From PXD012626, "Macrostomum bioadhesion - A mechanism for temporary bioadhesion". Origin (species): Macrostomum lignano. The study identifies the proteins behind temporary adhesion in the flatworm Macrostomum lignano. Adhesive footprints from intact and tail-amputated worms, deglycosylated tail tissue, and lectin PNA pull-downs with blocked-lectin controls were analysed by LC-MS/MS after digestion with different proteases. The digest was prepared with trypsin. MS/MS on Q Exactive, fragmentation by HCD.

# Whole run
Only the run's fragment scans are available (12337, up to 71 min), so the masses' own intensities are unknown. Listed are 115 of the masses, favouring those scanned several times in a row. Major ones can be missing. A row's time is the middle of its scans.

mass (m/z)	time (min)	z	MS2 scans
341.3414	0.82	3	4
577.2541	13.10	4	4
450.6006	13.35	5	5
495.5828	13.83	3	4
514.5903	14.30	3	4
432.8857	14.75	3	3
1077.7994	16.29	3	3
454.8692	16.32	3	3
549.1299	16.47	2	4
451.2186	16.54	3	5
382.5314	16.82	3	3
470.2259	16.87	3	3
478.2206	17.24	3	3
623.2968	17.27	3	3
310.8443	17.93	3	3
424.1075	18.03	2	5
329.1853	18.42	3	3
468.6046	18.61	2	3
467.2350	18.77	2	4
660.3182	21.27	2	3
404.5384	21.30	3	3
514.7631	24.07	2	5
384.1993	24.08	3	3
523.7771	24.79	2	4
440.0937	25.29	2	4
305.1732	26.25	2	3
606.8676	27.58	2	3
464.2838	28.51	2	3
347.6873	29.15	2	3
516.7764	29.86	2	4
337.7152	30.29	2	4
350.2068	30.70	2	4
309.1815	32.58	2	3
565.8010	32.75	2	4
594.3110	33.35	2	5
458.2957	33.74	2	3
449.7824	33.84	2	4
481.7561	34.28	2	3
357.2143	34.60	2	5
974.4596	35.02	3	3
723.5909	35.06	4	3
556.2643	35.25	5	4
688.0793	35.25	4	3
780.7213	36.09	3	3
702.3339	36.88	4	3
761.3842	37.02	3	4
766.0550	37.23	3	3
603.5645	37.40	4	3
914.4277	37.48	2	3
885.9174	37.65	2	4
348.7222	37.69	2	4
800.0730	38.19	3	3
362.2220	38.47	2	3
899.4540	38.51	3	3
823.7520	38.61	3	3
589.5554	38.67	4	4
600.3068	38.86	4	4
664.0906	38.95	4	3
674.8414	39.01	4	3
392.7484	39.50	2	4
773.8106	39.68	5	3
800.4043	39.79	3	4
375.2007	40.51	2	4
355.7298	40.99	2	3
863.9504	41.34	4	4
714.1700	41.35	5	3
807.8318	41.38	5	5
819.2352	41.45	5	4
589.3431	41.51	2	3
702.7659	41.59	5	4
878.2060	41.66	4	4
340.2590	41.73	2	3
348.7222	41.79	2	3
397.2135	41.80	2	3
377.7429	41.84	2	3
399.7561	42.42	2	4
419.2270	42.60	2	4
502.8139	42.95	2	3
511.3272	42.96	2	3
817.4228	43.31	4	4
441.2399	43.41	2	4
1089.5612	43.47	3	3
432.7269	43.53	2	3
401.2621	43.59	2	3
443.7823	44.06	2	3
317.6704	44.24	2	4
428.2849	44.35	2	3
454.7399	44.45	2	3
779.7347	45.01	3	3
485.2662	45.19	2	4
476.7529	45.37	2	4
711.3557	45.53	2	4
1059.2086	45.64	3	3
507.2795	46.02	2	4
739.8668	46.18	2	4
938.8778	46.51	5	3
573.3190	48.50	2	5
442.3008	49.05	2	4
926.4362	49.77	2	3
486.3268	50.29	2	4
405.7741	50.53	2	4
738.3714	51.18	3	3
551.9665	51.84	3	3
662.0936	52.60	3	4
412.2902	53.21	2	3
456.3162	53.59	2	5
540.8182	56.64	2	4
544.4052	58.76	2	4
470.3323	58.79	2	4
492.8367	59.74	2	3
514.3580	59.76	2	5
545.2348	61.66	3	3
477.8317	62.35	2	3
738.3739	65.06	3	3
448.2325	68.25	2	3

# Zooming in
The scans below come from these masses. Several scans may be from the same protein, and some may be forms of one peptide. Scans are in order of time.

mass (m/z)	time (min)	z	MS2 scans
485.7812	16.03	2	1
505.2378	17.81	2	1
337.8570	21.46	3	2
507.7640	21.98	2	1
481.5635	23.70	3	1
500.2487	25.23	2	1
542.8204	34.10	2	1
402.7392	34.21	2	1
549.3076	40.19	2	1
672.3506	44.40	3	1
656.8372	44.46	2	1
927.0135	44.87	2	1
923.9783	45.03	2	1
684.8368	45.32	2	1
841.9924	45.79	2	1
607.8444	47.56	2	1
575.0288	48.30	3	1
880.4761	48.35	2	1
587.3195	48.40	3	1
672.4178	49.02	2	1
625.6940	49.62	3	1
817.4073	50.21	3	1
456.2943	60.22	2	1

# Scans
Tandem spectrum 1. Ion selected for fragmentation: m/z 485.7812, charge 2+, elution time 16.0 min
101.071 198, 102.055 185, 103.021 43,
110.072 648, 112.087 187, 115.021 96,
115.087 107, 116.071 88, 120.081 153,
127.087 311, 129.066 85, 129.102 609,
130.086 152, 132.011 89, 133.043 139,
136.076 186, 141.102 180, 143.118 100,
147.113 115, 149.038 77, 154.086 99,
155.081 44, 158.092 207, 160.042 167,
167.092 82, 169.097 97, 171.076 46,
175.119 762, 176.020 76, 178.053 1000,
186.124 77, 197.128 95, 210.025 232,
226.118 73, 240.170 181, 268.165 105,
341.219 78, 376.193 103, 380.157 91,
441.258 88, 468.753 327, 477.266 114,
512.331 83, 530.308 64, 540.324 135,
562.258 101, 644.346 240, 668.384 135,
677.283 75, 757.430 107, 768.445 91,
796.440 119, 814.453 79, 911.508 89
Ions assigned:
m/z 175.119: y1
m/z 530.308: y4
m/z 644.346: y5
m/z 757.430: y6
m/z 441.258: b3
m/z 540.324: b4
m/z 668.384: b5
m/z 796.440: b6
m/z 158.092: y1-NH3
m/z 512.331: a4
m/z 768.445: a6
m/z 477.266: p-NH3^2+
m/z 101.071: Q immonium
m/z 112.087: R-NH3 immonium
Sequences that fit: {"[Carbamidomethyl]-RINVQQR": "uncertain, 60%"}
Protein: Large ribosomal subunit protein uL4 C-terminal domain-containing protein (BOX15_Mlig026115g3, A0A267FS98), if the peptide is right

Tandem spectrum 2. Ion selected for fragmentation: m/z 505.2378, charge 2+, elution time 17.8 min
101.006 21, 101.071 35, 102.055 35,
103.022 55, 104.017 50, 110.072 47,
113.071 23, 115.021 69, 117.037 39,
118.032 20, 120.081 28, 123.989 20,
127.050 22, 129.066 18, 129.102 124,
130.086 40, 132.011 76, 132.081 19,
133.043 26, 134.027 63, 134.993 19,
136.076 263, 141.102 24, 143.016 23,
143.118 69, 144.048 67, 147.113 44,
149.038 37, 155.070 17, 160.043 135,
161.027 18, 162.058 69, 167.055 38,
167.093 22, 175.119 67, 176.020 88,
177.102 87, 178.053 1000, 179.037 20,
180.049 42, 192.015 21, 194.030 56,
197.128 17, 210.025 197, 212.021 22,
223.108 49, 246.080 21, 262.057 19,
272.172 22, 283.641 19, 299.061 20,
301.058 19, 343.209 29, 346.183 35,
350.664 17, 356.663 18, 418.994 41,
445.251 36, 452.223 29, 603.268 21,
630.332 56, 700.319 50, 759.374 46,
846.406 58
Ions assigned:
m/z 175.119: y1
m/z 346.183: y3
m/z 445.251: y4
m/z 630.332: y6
m/z 759.374: y7
m/z 846.406: y8
m/z 223.108: a2
m/z 101.071: Q immonium
m/z 102.055: E immonium
m/z 136.076: Y immonium
Sequences that fit: {"YSEGQVGNR": "secure, 99%"}
Protein: Serine hydroxymethyltransferase (BOX15_Mlig000733g2, A0A267FH55)

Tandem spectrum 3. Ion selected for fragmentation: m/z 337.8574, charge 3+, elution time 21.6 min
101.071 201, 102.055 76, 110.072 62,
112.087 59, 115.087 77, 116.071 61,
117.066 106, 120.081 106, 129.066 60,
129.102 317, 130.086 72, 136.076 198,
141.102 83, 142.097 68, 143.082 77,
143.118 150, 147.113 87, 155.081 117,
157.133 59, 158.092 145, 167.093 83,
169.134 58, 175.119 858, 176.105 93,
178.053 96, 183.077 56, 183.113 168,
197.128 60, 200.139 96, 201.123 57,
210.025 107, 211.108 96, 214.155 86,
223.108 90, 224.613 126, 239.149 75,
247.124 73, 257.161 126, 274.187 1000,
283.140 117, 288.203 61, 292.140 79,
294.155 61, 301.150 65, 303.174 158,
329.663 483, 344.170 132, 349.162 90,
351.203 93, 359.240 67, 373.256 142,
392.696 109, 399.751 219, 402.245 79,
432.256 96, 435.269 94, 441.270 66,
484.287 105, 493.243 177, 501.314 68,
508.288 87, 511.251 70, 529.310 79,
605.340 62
Ions assigned: none
Sequences that fit: none found

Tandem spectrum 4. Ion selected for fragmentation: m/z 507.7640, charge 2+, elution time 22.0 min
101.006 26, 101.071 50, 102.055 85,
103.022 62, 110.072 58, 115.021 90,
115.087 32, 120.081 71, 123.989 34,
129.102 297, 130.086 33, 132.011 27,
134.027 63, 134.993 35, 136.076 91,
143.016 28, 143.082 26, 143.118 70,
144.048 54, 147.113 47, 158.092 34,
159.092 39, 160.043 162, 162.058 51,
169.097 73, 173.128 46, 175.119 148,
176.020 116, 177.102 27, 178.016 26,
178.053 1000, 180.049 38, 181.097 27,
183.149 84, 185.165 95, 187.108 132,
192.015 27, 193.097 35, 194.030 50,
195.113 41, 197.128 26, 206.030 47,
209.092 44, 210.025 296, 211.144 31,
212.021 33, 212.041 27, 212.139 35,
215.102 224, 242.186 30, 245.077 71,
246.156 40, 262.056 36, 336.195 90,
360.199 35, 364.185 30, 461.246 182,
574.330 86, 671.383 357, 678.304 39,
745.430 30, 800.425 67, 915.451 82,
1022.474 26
Ions assigned:
m/z 175.119: y1
m/z 246.156: y2
m/z 360.199: y3
m/z 461.246: y4
m/z 574.330: y5
m/z 671.383: y6
m/z 336.195: y6^2+
m/z 800.425: y7
m/z 915.451: y8
m/z 215.102: b2
m/z 158.092: y1-NH3
m/z 187.108: a2
m/z 102.055: E immonium
Sequences that fit: {"VDEPITNAR": "secure, 99%"}
Protein: EGF-like domain-containing protein (A0A1I8ITR6)

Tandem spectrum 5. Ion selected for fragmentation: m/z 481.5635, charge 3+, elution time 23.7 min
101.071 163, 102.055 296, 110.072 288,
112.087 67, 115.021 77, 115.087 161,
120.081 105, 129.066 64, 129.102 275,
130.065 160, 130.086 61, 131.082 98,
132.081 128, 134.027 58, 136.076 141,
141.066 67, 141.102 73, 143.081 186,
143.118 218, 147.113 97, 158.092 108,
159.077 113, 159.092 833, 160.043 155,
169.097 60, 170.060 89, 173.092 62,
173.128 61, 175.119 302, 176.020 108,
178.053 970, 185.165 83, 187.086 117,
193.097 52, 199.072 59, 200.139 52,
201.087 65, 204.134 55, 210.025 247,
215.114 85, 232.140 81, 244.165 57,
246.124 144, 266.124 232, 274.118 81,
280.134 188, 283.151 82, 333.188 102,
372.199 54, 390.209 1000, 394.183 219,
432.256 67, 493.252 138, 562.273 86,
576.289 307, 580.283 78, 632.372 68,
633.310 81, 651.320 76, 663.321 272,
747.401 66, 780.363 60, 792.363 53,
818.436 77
Ions assigned:
m/z 175.119: y1
m/z 232.140: y2
m/z 333.188: y3
m/z 390.209: y4
m/z 576.289: y5
m/z 663.321: y6
m/z 792.363: y7
m/z 129.066: b2
m/z 266.124: b3
m/z 394.183: b4
m/z 493.252: b5
m/z 580.283: b6
m/z 651.320: b7
m/z 780.363: b8
m/z 158.092: y1-NH3
m/z 215.114: y2-NH3
m/z 372.199: y4-H2O
m/z 280.134: y5-NH3^2+
m/z 562.273: b6-H2O
m/z 633.310: b7-H2O
m/z 101.071: a2
m/z 131.082: int(SA-CO)
m/z 141.066: int(SA-H2O)
m/z 159.077: int(SA)
m/z 173.092: int(AE-CO)
m/z 201.087: int(AE)
m/z 246.124: int(SW-CO)
m/z 274.118: int(SW)
m/z 102.055: E immonium
m/z 110.072: H immonium
m/z 112.087: R-NH3 immonium
m/z 159.092: W immonium
Sequences that fit: {"AGHQVSAESWGTGR": "secure, 99%"}
Protein: Large ribosomal subunit protein uL4 C-terminal domain-containing protein (BOX15_Mlig026115g3, A0A267FS98)

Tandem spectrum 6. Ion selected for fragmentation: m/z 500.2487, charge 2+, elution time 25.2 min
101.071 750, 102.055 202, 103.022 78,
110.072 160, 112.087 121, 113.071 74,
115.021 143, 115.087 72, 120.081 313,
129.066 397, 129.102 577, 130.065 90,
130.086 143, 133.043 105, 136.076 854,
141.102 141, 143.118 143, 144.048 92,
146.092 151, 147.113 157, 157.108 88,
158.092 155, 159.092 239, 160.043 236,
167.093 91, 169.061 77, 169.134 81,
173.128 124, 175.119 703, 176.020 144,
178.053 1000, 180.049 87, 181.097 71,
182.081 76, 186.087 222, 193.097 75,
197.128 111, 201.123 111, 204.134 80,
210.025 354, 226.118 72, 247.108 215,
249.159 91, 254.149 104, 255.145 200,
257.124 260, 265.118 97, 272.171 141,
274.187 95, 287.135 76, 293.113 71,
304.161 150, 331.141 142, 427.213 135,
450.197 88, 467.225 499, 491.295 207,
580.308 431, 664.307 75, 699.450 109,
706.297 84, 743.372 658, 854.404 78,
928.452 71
Ions assigned:
m/z 175.119: y1
m/z 304.161: y2
m/z 467.225: y3
m/z 580.308: y4
m/z 743.372: y5
m/z 928.452: y7
m/z 129.066: b2
m/z 257.124: b3
m/z 157.108: y1-H2O
m/z 158.092: y1-NH3
m/z 287.135: y2-NH3
m/z 450.197: y3-NH3
m/z 854.404: y6-NH3
m/z 427.213: y6-H2O^2+
m/z 101.071: a2
m/z 186.087: int(GQ)
m/z 265.118: int(YE-CO)
m/z 293.113: int(YE)
m/z 102.055: E immonium
m/z 112.087: R-NH3 immonium
m/z 136.076: Y immonium
Sequences that fit: {"AGQYIYER": "secure, 99%"}
Protein: methylmalonate-semialdehyde dehydrogenase (CoA acylating) (A0A1I8HRT1)

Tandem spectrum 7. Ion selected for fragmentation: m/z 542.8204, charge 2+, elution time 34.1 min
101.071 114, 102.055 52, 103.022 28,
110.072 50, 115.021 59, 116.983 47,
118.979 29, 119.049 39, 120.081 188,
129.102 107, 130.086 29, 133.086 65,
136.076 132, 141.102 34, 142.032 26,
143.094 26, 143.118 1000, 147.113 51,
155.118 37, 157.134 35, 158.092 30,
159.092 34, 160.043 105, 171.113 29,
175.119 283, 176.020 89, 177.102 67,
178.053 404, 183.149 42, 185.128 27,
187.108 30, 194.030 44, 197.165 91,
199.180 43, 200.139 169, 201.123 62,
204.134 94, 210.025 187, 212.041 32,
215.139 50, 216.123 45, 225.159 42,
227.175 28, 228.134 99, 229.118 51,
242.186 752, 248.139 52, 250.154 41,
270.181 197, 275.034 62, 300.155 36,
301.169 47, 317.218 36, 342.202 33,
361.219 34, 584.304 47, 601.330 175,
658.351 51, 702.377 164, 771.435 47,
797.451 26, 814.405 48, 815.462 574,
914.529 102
Ions assigned:
m/z 175.119: y1
m/z 601.330: y5
m/z 301.169: y5^2+
m/z 702.377: y6
m/z 815.462: y7
m/z 914.529: y8
m/z 171.113: b1
m/z 270.181: b2
m/z 158.092: y1-NH3
m/z 584.304: y5-NH3
m/z 797.451: y7-H2O
m/z 143.118: a1
m/z 242.186: a2
m/z 215.139: int(IT)
Sequences that fit: {"[Carbamidomethyl]-LVITPLTDR": "probable, 90%"}
Protein: DHC_N1 domain-containing protein (A0A1I8HMD7)

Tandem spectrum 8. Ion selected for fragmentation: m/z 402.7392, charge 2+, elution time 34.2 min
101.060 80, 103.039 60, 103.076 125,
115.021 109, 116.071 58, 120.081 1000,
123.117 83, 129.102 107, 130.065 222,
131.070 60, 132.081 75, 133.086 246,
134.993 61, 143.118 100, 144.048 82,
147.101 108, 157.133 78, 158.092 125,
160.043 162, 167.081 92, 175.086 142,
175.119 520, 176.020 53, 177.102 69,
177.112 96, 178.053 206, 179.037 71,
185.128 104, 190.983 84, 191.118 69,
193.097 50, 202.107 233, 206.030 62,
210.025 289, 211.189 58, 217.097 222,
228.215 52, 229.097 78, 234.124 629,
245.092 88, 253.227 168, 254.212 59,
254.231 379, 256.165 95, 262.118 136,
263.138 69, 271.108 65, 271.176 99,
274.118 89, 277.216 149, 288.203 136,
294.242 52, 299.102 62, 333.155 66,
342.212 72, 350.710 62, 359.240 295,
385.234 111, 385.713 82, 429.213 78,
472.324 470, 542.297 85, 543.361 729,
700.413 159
Ions assigned:
m/z 175.119: y1
m/z 288.203: y2
m/z 359.240: y3
m/z 472.324: y4
m/z 543.361: y5
m/z 262.118: b2
m/z 333.155: b3
m/z 158.092: y1-NH3
m/z 271.176: y2-NH3
m/z 342.212: y3-NH3
m/z 245.092: b2-NH3
m/z 429.213: b4-NH3
m/z 234.124: a2
m/z 157.133: int(AL-CO)
m/z 185.128: int(AL)
m/z 256.165: int(ALA)
m/z 120.081: F immonium
Sequences that fit: {"NFALAIR": "secure, 99%"}
Protein: Ephrin_rec_like domain-containing protein (A0A1I8FS73)

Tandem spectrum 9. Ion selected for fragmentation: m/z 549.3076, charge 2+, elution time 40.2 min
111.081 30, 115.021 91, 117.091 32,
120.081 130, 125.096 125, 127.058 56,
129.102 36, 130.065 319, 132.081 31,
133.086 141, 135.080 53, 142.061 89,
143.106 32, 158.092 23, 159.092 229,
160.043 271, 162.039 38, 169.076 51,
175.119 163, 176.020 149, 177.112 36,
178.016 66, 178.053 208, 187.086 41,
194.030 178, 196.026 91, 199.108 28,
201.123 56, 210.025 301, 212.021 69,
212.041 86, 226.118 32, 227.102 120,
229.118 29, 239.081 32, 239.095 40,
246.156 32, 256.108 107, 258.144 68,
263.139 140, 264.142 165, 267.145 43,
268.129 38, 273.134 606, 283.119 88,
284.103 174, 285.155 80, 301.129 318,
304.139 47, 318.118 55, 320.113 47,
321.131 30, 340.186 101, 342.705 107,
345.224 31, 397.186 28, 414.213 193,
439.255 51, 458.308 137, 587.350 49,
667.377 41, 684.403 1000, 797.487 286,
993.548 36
Ions assigned:
m/z 175.119: y1
m/z 246.156: y2
m/z 345.224: y3
m/z 458.308: y4
m/z 587.350: y5
m/z 684.403: y6
m/z 342.705: y6^2+
m/z 797.487: y7
m/z 301.129: b2
m/z 414.213: b3
m/z 158.092: y1-NH3
m/z 667.377: y6-NH3
m/z 283.119: b2-H2O
m/z 284.103: b2-NH3
m/z 397.186: b3-NH3
m/z 273.134: a2
m/z 199.108: int(PE-CO)
m/z 227.102: int(PE)
m/z 340.186: int(LPE)
m/z 439.255: int(PEIV)
m/z 159.092: W immonium
Sequences that fit: {"NWLPEIVAR": "secure, 99%"}
Protein: methylmalonate-semialdehyde dehydrogenase (CoA acylating) (A0A1I8HRT1)

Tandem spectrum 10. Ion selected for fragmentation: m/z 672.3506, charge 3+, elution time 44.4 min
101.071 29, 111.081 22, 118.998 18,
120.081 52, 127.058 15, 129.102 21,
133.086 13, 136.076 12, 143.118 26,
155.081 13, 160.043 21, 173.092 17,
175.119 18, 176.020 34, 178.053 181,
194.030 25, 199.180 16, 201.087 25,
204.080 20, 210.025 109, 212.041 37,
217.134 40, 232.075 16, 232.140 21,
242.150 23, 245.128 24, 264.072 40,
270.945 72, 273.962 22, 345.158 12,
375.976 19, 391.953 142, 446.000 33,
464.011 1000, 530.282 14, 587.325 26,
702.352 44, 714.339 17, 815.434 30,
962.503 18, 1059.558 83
Ions assigned:
m/z 175.119: y1
m/z 232.140: y2
m/z 587.325: y5
m/z 702.352: y6
m/z 815.434: y7
m/z 962.503: y8
m/z 1059.558: y9
m/z 530.282: y9^2+
m/z 201.087: b2
m/z 714.339: b8
m/z 173.092: a2
m/z 101.071: Q immonium
m/z 120.081: F immonium
Sequences that fit: {"AEGNASAILQPFLDNQIGR picked at isotope +1": "secure, 99%"}
Protein: Uncharacterized protein (BOX15_Mlig015406g1, A0A267DXZ1)

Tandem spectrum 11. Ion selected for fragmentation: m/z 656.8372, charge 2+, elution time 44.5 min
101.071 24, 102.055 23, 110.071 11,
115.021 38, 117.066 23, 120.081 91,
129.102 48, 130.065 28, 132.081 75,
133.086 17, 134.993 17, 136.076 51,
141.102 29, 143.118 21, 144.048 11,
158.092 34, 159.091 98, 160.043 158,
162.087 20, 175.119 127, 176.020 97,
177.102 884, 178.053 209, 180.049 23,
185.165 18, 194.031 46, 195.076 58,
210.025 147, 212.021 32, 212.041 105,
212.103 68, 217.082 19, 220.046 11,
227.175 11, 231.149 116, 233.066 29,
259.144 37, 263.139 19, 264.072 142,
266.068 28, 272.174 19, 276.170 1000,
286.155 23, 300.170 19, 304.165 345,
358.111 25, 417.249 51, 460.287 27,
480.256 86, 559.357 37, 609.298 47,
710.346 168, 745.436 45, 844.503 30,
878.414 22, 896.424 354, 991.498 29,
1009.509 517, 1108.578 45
Ions assigned:
m/z 175.119: y1
m/z 480.256: y4
m/z 609.298: y5
m/z 710.346: y6
m/z 896.424: y7
m/z 1009.509: y8
m/z 1108.578: y9
m/z 304.165: b2
m/z 417.249: b3
m/z 158.092: y1-NH3
m/z 878.414: y7-H2O
m/z 286.155: b2-H2O
m/z 177.102: a1
m/z 276.170: a2
m/z 217.082: int(ES)
m/z 272.174: int(IW-CO)
m/z 300.170: int(IW)
m/z 102.055: E immonium
m/z 120.081: F immonium
m/z 159.091: W immonium
Sequences that fit: {"[Carbamidomethyl]-FVIWTESAFR": "favoured, 80%"}
Protein: Large ribosomal subunit protein uL4 C-terminal domain-containing protein (BOX15_Mlig026115g3, A0A267FS98), if the peptide is right

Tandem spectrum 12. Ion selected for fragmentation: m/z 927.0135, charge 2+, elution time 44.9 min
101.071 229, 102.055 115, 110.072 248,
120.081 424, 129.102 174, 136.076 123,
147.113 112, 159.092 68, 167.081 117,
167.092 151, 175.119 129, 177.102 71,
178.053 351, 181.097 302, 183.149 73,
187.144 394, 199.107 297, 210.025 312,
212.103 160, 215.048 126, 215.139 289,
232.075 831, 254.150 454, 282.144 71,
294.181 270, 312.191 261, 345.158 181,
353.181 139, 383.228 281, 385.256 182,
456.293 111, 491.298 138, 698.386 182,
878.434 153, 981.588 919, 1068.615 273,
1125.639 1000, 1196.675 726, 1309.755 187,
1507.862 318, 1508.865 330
Ions assigned:
m/z 175.119: y1
m/z 385.256: y3
m/z 456.293: y4
m/z 981.588: y9
m/z 491.298: y9^2+
m/z 1068.615: y10
m/z 1125.639: y11
m/z 1196.675: y12
m/z 1309.755: y13
m/z 1507.862: y15
m/z 232.075: b2
m/z 345.158: b3
m/z 181.097: int(PT-H2O)
m/z 187.144: int(TL-CO)
m/z 199.107: int(PT)
m/z 215.139: int(TL)
m/z 282.144: int(SPP)
m/z 294.181: int(LPT-H2O)
m/z 312.191: int(LPT)
m/z 383.228: int(PTLA)
m/z 120.081: F immonium
m/z 1508.865: y15 M+1
Sequences that fit: {"AC[Carbamidomethyl]LPTLAGSPPLFAAPLR picked at isotope +1": "secure, 99%"}
Protein: Coatomer subunit alpha (A0A1I8HE13)

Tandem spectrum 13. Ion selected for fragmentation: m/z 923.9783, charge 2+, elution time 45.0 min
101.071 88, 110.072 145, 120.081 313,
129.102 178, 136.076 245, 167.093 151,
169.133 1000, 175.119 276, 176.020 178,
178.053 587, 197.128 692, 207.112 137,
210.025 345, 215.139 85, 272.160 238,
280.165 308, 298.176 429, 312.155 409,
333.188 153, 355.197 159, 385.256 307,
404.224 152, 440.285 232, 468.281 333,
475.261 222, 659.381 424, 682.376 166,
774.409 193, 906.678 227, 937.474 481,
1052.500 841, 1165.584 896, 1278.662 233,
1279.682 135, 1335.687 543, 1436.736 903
Ions assigned:
m/z 175.119: y1
m/z 333.188: y3
m/z 404.224: y4
m/z 475.261: y5
m/z 659.381: y7
m/z 774.409: y8
m/z 937.474: y9
m/z 1052.500: y10
m/z 1165.584: y11
m/z 1278.662: y12
m/z 1335.687: y13
m/z 1436.736: y14
m/z 312.155: b3
m/z 682.376: b7
m/z 169.133: int(PV-CO)
m/z 197.128: int(PV)
m/z 272.160: int(TGL)
m/z 280.165: int(PVT-H2O)
m/z 298.176: int(PVT)
m/z 355.197: int(PVTG)
m/z 468.281: int(PVTGL)
m/z 136.076: Y immonium
Sequences that fit: {"VDPVTGLIDYDALAASAR": "secure, 98%"}
Protein: Serine hydroxymethyltransferase (BOX15_Mlig000733g2, A0A267FH55)

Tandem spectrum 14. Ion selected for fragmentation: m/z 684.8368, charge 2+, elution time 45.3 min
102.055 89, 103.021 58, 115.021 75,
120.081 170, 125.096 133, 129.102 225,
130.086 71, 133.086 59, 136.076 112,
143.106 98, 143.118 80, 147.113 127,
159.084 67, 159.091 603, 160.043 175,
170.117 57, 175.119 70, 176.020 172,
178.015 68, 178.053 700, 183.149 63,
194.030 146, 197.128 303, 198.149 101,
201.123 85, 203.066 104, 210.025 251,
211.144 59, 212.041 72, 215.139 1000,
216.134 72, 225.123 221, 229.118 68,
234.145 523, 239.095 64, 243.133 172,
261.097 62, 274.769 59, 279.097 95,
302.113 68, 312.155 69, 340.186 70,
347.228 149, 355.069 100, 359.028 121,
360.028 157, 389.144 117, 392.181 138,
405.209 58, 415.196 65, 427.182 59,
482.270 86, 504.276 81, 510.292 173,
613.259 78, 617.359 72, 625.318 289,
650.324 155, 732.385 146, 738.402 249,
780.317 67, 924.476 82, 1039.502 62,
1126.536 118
Ions assigned:
m/z 147.113: y1
m/z 234.145: y2
m/z 347.228: y3
m/z 510.292: y4
m/z 625.318: y5
m/z 738.402: y6
m/z 924.476: y7
m/z 1039.502: y8
m/z 1126.536: y9
m/z 243.133: b2
m/z 129.102: y1-H2O
m/z 130.086: y1-NH3
m/z 216.134: y2-H2O
m/z 225.123: b2-H2O
m/z 312.155: b3-H2O
m/z 427.182: b4-H2O
m/z 613.259: b5-H2O
m/z 102.055: a1
m/z 215.139: a2
m/z 201.123: int(LS)
m/z 203.066: int(SD)
m/z 229.118: int(ID)
m/z 279.097: int(DY)
m/z 302.113: int(DW)
m/z 389.144: int(SDW)
m/z 392.181: int(IDY)
m/z 415.196: int(DWI)
m/z 136.076: Y immonium
m/z 159.091: W immonium
Sequences that fit: {"ELSDWIDYISK": "secure, 99%"}
Protein: Reticulocalbin-3 (A0A1I8GA22)

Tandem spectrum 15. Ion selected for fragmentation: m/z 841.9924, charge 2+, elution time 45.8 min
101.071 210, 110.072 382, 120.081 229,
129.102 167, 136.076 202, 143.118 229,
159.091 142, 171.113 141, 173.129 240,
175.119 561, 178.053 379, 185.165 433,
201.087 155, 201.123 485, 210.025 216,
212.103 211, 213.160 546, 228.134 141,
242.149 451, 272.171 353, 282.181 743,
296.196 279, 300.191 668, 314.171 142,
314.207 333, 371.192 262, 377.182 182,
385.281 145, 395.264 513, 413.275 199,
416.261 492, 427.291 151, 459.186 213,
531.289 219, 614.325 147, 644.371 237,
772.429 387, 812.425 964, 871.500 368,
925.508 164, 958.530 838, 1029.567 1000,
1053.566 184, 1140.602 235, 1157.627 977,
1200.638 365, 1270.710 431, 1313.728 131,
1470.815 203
Ions assigned:
m/z 175.119: y1
m/z 416.261: y3
m/z 531.289: y4
m/z 644.371: y5
m/z 772.429: y6
m/z 871.500: y7
m/z 958.530: y8
m/z 1029.567: y9
m/z 1157.627: y10
m/z 1270.710: y11
m/z 1470.815: y13
m/z 213.160: b2
m/z 300.191: b3
m/z 413.275: b4
m/z 1140.602: y10-NH3
m/z 282.181: b3-H2O
m/z 395.264: b4-H2O
m/z 185.165: a2
m/z 385.281: a4
m/z 173.129: int(LS-CO)
m/z 201.123: int(LS)
m/z 228.134: int(VQ)
m/z 242.149: int(LQ)
m/z 296.196: int(LSL-H2O)
m/z 314.207: int(LSL)
m/z 427.291: int(LSLL)
m/z 101.071: Q immonium
Sequences that fit: {"VLSLLQASVQLDQLR": "secure, 99%"}
Protein: EGF-like domain-containing protein (A0A1I8GBD4)

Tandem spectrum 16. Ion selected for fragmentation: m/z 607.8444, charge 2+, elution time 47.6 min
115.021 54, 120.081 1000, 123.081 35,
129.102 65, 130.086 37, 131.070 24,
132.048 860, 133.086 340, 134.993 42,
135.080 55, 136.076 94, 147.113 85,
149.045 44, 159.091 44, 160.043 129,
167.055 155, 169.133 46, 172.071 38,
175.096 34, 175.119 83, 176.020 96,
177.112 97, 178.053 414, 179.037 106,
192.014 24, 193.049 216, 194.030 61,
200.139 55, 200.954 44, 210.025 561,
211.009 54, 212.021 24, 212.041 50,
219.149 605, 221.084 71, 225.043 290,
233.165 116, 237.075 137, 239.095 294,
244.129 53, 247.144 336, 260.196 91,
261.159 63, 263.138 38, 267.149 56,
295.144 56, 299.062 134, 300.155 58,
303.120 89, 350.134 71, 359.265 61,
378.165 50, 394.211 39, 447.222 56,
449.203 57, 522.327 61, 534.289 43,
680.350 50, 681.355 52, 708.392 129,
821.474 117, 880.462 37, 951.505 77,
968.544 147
Ions assigned:
m/z 147.113: y1
m/z 260.196: y2
m/z 359.265: y3
m/z 522.327: y4
m/z 708.392: y6
m/z 821.474: y7
m/z 968.544: y8
m/z 247.144: b2
m/z 394.211: b3
m/z 129.102: y1-H2O
m/z 130.086: y1-NH3
m/z 219.149: a2
m/z 300.155: int(LAD)
m/z 350.134: int(ADY)
m/z 378.165: int(DYV)
m/z 447.222: int(FLAD)
m/z 449.203: int(ADYV)
m/z 120.081: F immonium
m/z 136.076: Y immonium
Sequences that fit: {"VFFLADYVLK": "secure, 99%"}
Protein: DHC_N1 domain-containing protein (A0A1I8HMD7)

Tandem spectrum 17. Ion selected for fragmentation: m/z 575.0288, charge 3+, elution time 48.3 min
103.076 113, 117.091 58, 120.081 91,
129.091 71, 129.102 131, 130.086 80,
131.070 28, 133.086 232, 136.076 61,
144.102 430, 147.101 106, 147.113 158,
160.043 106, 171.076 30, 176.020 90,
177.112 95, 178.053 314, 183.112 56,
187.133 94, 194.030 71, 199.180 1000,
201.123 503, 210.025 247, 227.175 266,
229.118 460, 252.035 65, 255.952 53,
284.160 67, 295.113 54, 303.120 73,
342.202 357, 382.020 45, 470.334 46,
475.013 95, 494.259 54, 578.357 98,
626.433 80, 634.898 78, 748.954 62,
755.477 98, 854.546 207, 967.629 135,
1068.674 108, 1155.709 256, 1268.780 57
Ions assigned:
m/z 147.113: y1
m/z 470.334: y4
m/z 626.433: y5
m/z 755.477: y6
m/z 854.546: y7
m/z 967.629: y8
m/z 1068.674: y9
m/z 1155.709: y10
m/z 578.357: y10^2+
m/z 1268.780: y11
m/z 634.898: y11^2+
m/z 748.954: y13^2+
m/z 227.175: b2
m/z 342.202: b3
m/z 129.102: y1-H2O
m/z 130.086: y1-NH3
m/z 199.180: a2
m/z 183.112: int(LS-H2O)
m/z 201.123: int(LS)
m/z 229.118: int(ID)
Sequences that fit: {"LIDILSTLVERPLIK": "secure, 99%"}
Protein: DHC_N1 domain-containing protein (A0A1I8HMD7)

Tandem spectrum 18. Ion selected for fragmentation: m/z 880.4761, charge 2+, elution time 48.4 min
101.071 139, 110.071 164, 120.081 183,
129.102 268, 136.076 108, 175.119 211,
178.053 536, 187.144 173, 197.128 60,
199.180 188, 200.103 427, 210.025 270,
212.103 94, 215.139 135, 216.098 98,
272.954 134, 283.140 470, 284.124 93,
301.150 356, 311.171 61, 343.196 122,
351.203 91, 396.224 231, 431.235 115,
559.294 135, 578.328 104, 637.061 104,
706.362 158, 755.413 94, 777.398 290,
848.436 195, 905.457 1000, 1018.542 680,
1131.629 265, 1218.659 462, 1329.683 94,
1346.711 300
Ions assigned:
m/z 175.119: y1
m/z 431.235: y4
m/z 559.294: y6
m/z 706.362: y7
m/z 777.398: y8
m/z 848.436: y9
m/z 905.457: y10
m/z 1018.542: y11
m/z 1131.629: y12
m/z 1218.659: y13
m/z 1346.711: y14
m/z 200.103: b2
m/z 301.150: b3
m/z 1329.683: y14-NH3
m/z 283.140: b3-H2O
m/z 284.124: b3-NH3
m/z 396.224: b4-H2O
m/z 187.144: int(TI-CO)
m/z 197.128: int(TI-H2O)
m/z 215.139: int(TI)
m/z 216.098: int(QS)
m/z 343.196: int(QTI)
m/z 101.071: Q immonium
m/z 120.081: F immonium
Sequences that fit: {"AQTIQSLIGAAFGAAGQR": "secure, 99%"}
Protein: methylmalonate-semialdehyde dehydrogenase (CoA acylating) (A0A1I8HRT1)

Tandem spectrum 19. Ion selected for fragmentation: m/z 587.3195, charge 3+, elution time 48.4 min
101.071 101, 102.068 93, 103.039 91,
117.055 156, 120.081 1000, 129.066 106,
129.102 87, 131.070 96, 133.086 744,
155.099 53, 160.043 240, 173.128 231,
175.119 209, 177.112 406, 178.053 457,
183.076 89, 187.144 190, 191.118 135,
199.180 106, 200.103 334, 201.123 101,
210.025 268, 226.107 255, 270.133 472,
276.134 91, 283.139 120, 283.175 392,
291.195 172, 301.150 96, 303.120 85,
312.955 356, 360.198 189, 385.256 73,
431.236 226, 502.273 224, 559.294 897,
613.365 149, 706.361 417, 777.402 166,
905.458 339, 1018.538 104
The same neutral mass as scan 18, at another charge and at about the same time. The peaks in common include that scan's b3, y1, y4, y6, y7, y8, y10 and y11.
Ions assigned:
m/z 175.119: y1
m/z 360.198: y3
m/z 431.236: y4
m/z 502.273: y5
m/z 559.294: y6
m/z 706.361: y7
m/z 777.402: y8
m/z 905.458: y10
m/z 1018.538: y11
m/z 200.103: b2
m/z 301.150: b3
m/z 183.076: b2-NH3
m/z 283.139: b3-H2O
m/z 129.066: int(GA)
m/z 173.128: int(SL-CO)
m/z 201.123: int(SL)
m/z 276.134: int(AFG)
m/z 101.071: Q immonium
m/z 120.081: F immonium
Sequences that fit: {"AQTIQSLIGAAFGAAGQR": "secure, 99%"}
Protein: methylmalonate-semialdehyde dehydrogenase (CoA acylating) (A0A1I8HRT1)

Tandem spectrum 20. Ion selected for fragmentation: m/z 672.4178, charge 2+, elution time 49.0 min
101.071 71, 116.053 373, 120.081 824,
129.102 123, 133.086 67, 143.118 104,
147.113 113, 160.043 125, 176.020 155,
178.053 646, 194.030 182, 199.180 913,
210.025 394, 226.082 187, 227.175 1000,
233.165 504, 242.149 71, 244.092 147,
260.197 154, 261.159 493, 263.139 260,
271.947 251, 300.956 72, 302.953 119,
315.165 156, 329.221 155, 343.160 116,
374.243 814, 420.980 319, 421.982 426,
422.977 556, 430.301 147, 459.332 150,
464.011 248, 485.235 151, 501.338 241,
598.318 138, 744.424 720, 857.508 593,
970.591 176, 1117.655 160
Ions assigned:
m/z 147.113: y1
m/z 260.197: y2
m/z 430.301: y4
m/z 501.338: y5
m/z 744.424: y8
m/z 857.508: y9
m/z 970.591: y10
m/z 1117.655: y11
m/z 227.175: b2
m/z 374.243: b3
m/z 129.102: y1-H2O
m/z 199.180: a2
m/z 233.165: int(LF-CO)
m/z 242.149: int(LGA)
m/z 244.092: int(GAD)
m/z 261.159: int(LF)
m/z 120.081: F immonium
Sequences that fit: {"LLFLLGADAGLIK": "secure, 99%"}
Protein: NADH-ubiquinone oxidoreductase 75 kDa subunit, mitochondrial (BOX15_Mlig014412g2, A0A267G7E3)

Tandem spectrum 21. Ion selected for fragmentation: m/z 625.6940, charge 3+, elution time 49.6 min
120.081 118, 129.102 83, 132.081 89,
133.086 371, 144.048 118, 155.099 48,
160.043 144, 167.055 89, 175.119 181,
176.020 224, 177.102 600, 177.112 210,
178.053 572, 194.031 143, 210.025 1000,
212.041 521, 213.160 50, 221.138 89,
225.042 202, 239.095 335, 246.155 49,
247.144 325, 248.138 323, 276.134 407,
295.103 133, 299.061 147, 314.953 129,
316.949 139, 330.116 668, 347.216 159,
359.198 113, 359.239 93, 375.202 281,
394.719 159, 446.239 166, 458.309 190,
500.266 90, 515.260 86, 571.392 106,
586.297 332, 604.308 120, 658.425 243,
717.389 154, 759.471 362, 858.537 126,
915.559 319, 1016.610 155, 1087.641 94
Ions assigned:
m/z 175.119: y1
m/z 246.155: y2
m/z 359.239: y3
m/z 458.309: y4
m/z 571.392: y5
m/z 658.425: y6
m/z 759.471: y7
m/z 858.537: y8
m/z 915.559: y9
m/z 1016.610: y10
m/z 1087.641: y11
m/z 276.134: b2
m/z 375.202: b3
m/z 446.239: b4
m/z 604.308: b6
m/z 717.389: b7
m/z 515.260: b5-H2O
m/z 586.297: b6-H2O
m/z 177.102: a1
m/z 248.138: a2
m/z 213.160: int(LV)
m/z 120.081: F immonium
Sequences that fit: {"[Carbamidomethyl]-FAVASAIAATGVTSLVLAR": "favoured, 70%"}
Protein: Large ribosomal subunit protein uL4 C-terminal domain-containing protein (BOX15_Mlig026115g3, A0A267FS98), if the peptide is right

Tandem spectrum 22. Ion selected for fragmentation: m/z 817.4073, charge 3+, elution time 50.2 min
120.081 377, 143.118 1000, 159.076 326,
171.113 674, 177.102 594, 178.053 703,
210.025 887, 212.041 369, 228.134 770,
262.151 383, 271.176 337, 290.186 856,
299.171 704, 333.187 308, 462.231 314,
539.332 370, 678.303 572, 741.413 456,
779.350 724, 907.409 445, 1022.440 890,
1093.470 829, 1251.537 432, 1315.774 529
Ions assigned:
m/z 262.151: y2
m/z 333.187: y3
m/z 462.231: y4
m/z 678.303: y6
m/z 779.350: y7
m/z 907.409: y8
m/z 1022.440: y9
m/z 1093.470: y10
m/z 1251.537: y12
m/z 171.113: b2
m/z 228.134: b3
m/z 299.171: b4
m/z 741.413: b8
m/z 143.118: a2
m/z 271.176: a4
m/z 159.076: int(AS)
Sequences that fit: {"AVGAVETLVSSLASAADQTSEEASR picked at isotope +1": "secure, 99%"}
Protein: PCI domain-containing protein (A0A1I8JIN2)

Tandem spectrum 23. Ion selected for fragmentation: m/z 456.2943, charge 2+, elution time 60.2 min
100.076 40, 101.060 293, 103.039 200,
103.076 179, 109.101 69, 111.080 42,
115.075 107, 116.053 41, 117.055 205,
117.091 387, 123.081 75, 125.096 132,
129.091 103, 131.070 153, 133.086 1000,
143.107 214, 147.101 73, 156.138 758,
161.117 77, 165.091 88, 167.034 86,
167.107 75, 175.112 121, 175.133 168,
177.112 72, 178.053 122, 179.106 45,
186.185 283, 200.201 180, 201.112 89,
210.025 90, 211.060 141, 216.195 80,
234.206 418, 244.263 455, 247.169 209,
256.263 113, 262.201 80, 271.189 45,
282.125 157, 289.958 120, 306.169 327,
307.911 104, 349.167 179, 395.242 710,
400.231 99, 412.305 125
Ions assigned: none
Sequences that fit: unassigned

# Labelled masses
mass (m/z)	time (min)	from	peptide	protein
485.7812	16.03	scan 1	[Carbamidomethyl]-RINVQQR (uncertain)	Large ribosomal subunit protein uL4 C-terminal domain-containing protein (A0A267FS98), if the peptide is right
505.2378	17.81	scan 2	YSEGQVGNR	Serine hydroxymethyltransferase (A0A267FH55)
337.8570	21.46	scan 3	not assigned	-
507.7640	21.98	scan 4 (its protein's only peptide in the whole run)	VDEPITNAR	EGF-like domain-containing protein (A0A1I8ITR6) (rests on one peptide)
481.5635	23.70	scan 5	AGHQVSAESWGTGR	Large ribosomal subunit protein uL4 C-terminal domain-containing protein (A0A267FS98)
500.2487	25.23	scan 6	AGQYIYER	methylmalonate-semialdehyde dehydrogenase (CoA acylating) (A0A1I8HRT1)
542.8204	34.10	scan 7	[Carbamidomethyl]-LVITPLTDR	DHC_N1 domain-containing protein (A0A1I8HMD7)
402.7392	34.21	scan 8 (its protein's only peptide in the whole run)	NFALAIR	Ephrin_rec_like domain-containing protein (A0A1I8FS73) (rests on one peptide)
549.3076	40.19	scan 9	NWLPEIVAR	methylmalonate-semialdehyde dehydrogenase (CoA acylating) (A0A1I8HRT1)
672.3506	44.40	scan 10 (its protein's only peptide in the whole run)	AEGNASAILQPFLDNQIGR picked at isotope +1	Uncharacterized protein (A0A267DXZ1) (rests on one peptide)
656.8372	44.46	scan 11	[Carbamidomethyl]-FVIWTESAFR (uncertain)	Large ribosomal subunit protein uL4 C-terminal domain-containing protein (A0A267FS98), if the peptide is right
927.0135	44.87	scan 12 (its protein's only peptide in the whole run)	AC[Carbamidomethyl]LPTLAGSPPLFAAPLR picked at isotope +1	Coatomer subunit alpha (A0A1I8HE13) (rests on one peptide)
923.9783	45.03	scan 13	VDPVTGLIDYDALAASAR	Serine hydroxymethyltransferase (A0A267FH55)
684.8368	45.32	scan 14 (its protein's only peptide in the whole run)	ELSDWIDYISK	Reticulocalbin-3 (A0A1I8GA22) (rests on one peptide)
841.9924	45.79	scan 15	VLSLLQASVQLDQLR	EGF-like domain-containing protein (A0A1I8GBD4)
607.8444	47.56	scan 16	VFFLADYVLK	DHC_N1 domain-containing protein (A0A1I8HMD7)
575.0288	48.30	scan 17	LIDILSTLVERPLIK	DHC_N1 domain-containing protein (A0A1I8HMD7)
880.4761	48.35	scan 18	AQTIQSLIGAAFGAAGQR	methylmalonate-semialdehyde dehydrogenase (CoA acylating) (A0A1I8HRT1)
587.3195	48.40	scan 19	AQTIQSLIGAAFGAAGQR	methylmalonate-semialdehyde dehydrogenase (CoA acylating) (A0A1I8HRT1)
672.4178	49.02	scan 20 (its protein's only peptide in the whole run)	LLFLLGADAGLIK	NADH-ubiquinone oxidoreductase 75 kDa subunit, mitochondrial (A0A267G7E3) (rests on one peptide)
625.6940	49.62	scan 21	[Carbamidomethyl]-FAVASAIAATGVTSLVLAR (uncertain)	Large ribosomal subunit protein uL4 C-terminal domain-containing protein (A0A267FS98), if the peptide is right
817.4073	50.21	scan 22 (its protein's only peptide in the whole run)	AVGAVETLVSSLASAADQTSEEASR picked at isotope +1	PCI domain-containing protein (A0A1I8JIN2) (rests on one peptide)
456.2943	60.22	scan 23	not assigned	-

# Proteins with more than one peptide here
- Scans 2 and 13: 2 peptides of Serine hydroxymethyltransferase (BOX15_Mlig000733g2, A0A267FH55). These scans cover residues 64-72 and 165-182 of its 472 residues.
- Scans 6, 9, 18 and 19: 3 peptides of methylmalonate-semialdehyde dehydrogenase (CoA acylating) (A0A1I8HRT1). These scans cover residues 250-257, 284-301 and 316-324 of its 519 residues.
- Scans 7, 16 and 17: 3 peptides of DHC_N1 domain-containing protein (A0A1I8HMD7). These scans cover residues 251-260, 787-801 and 2098-2106 of its 4262 residues.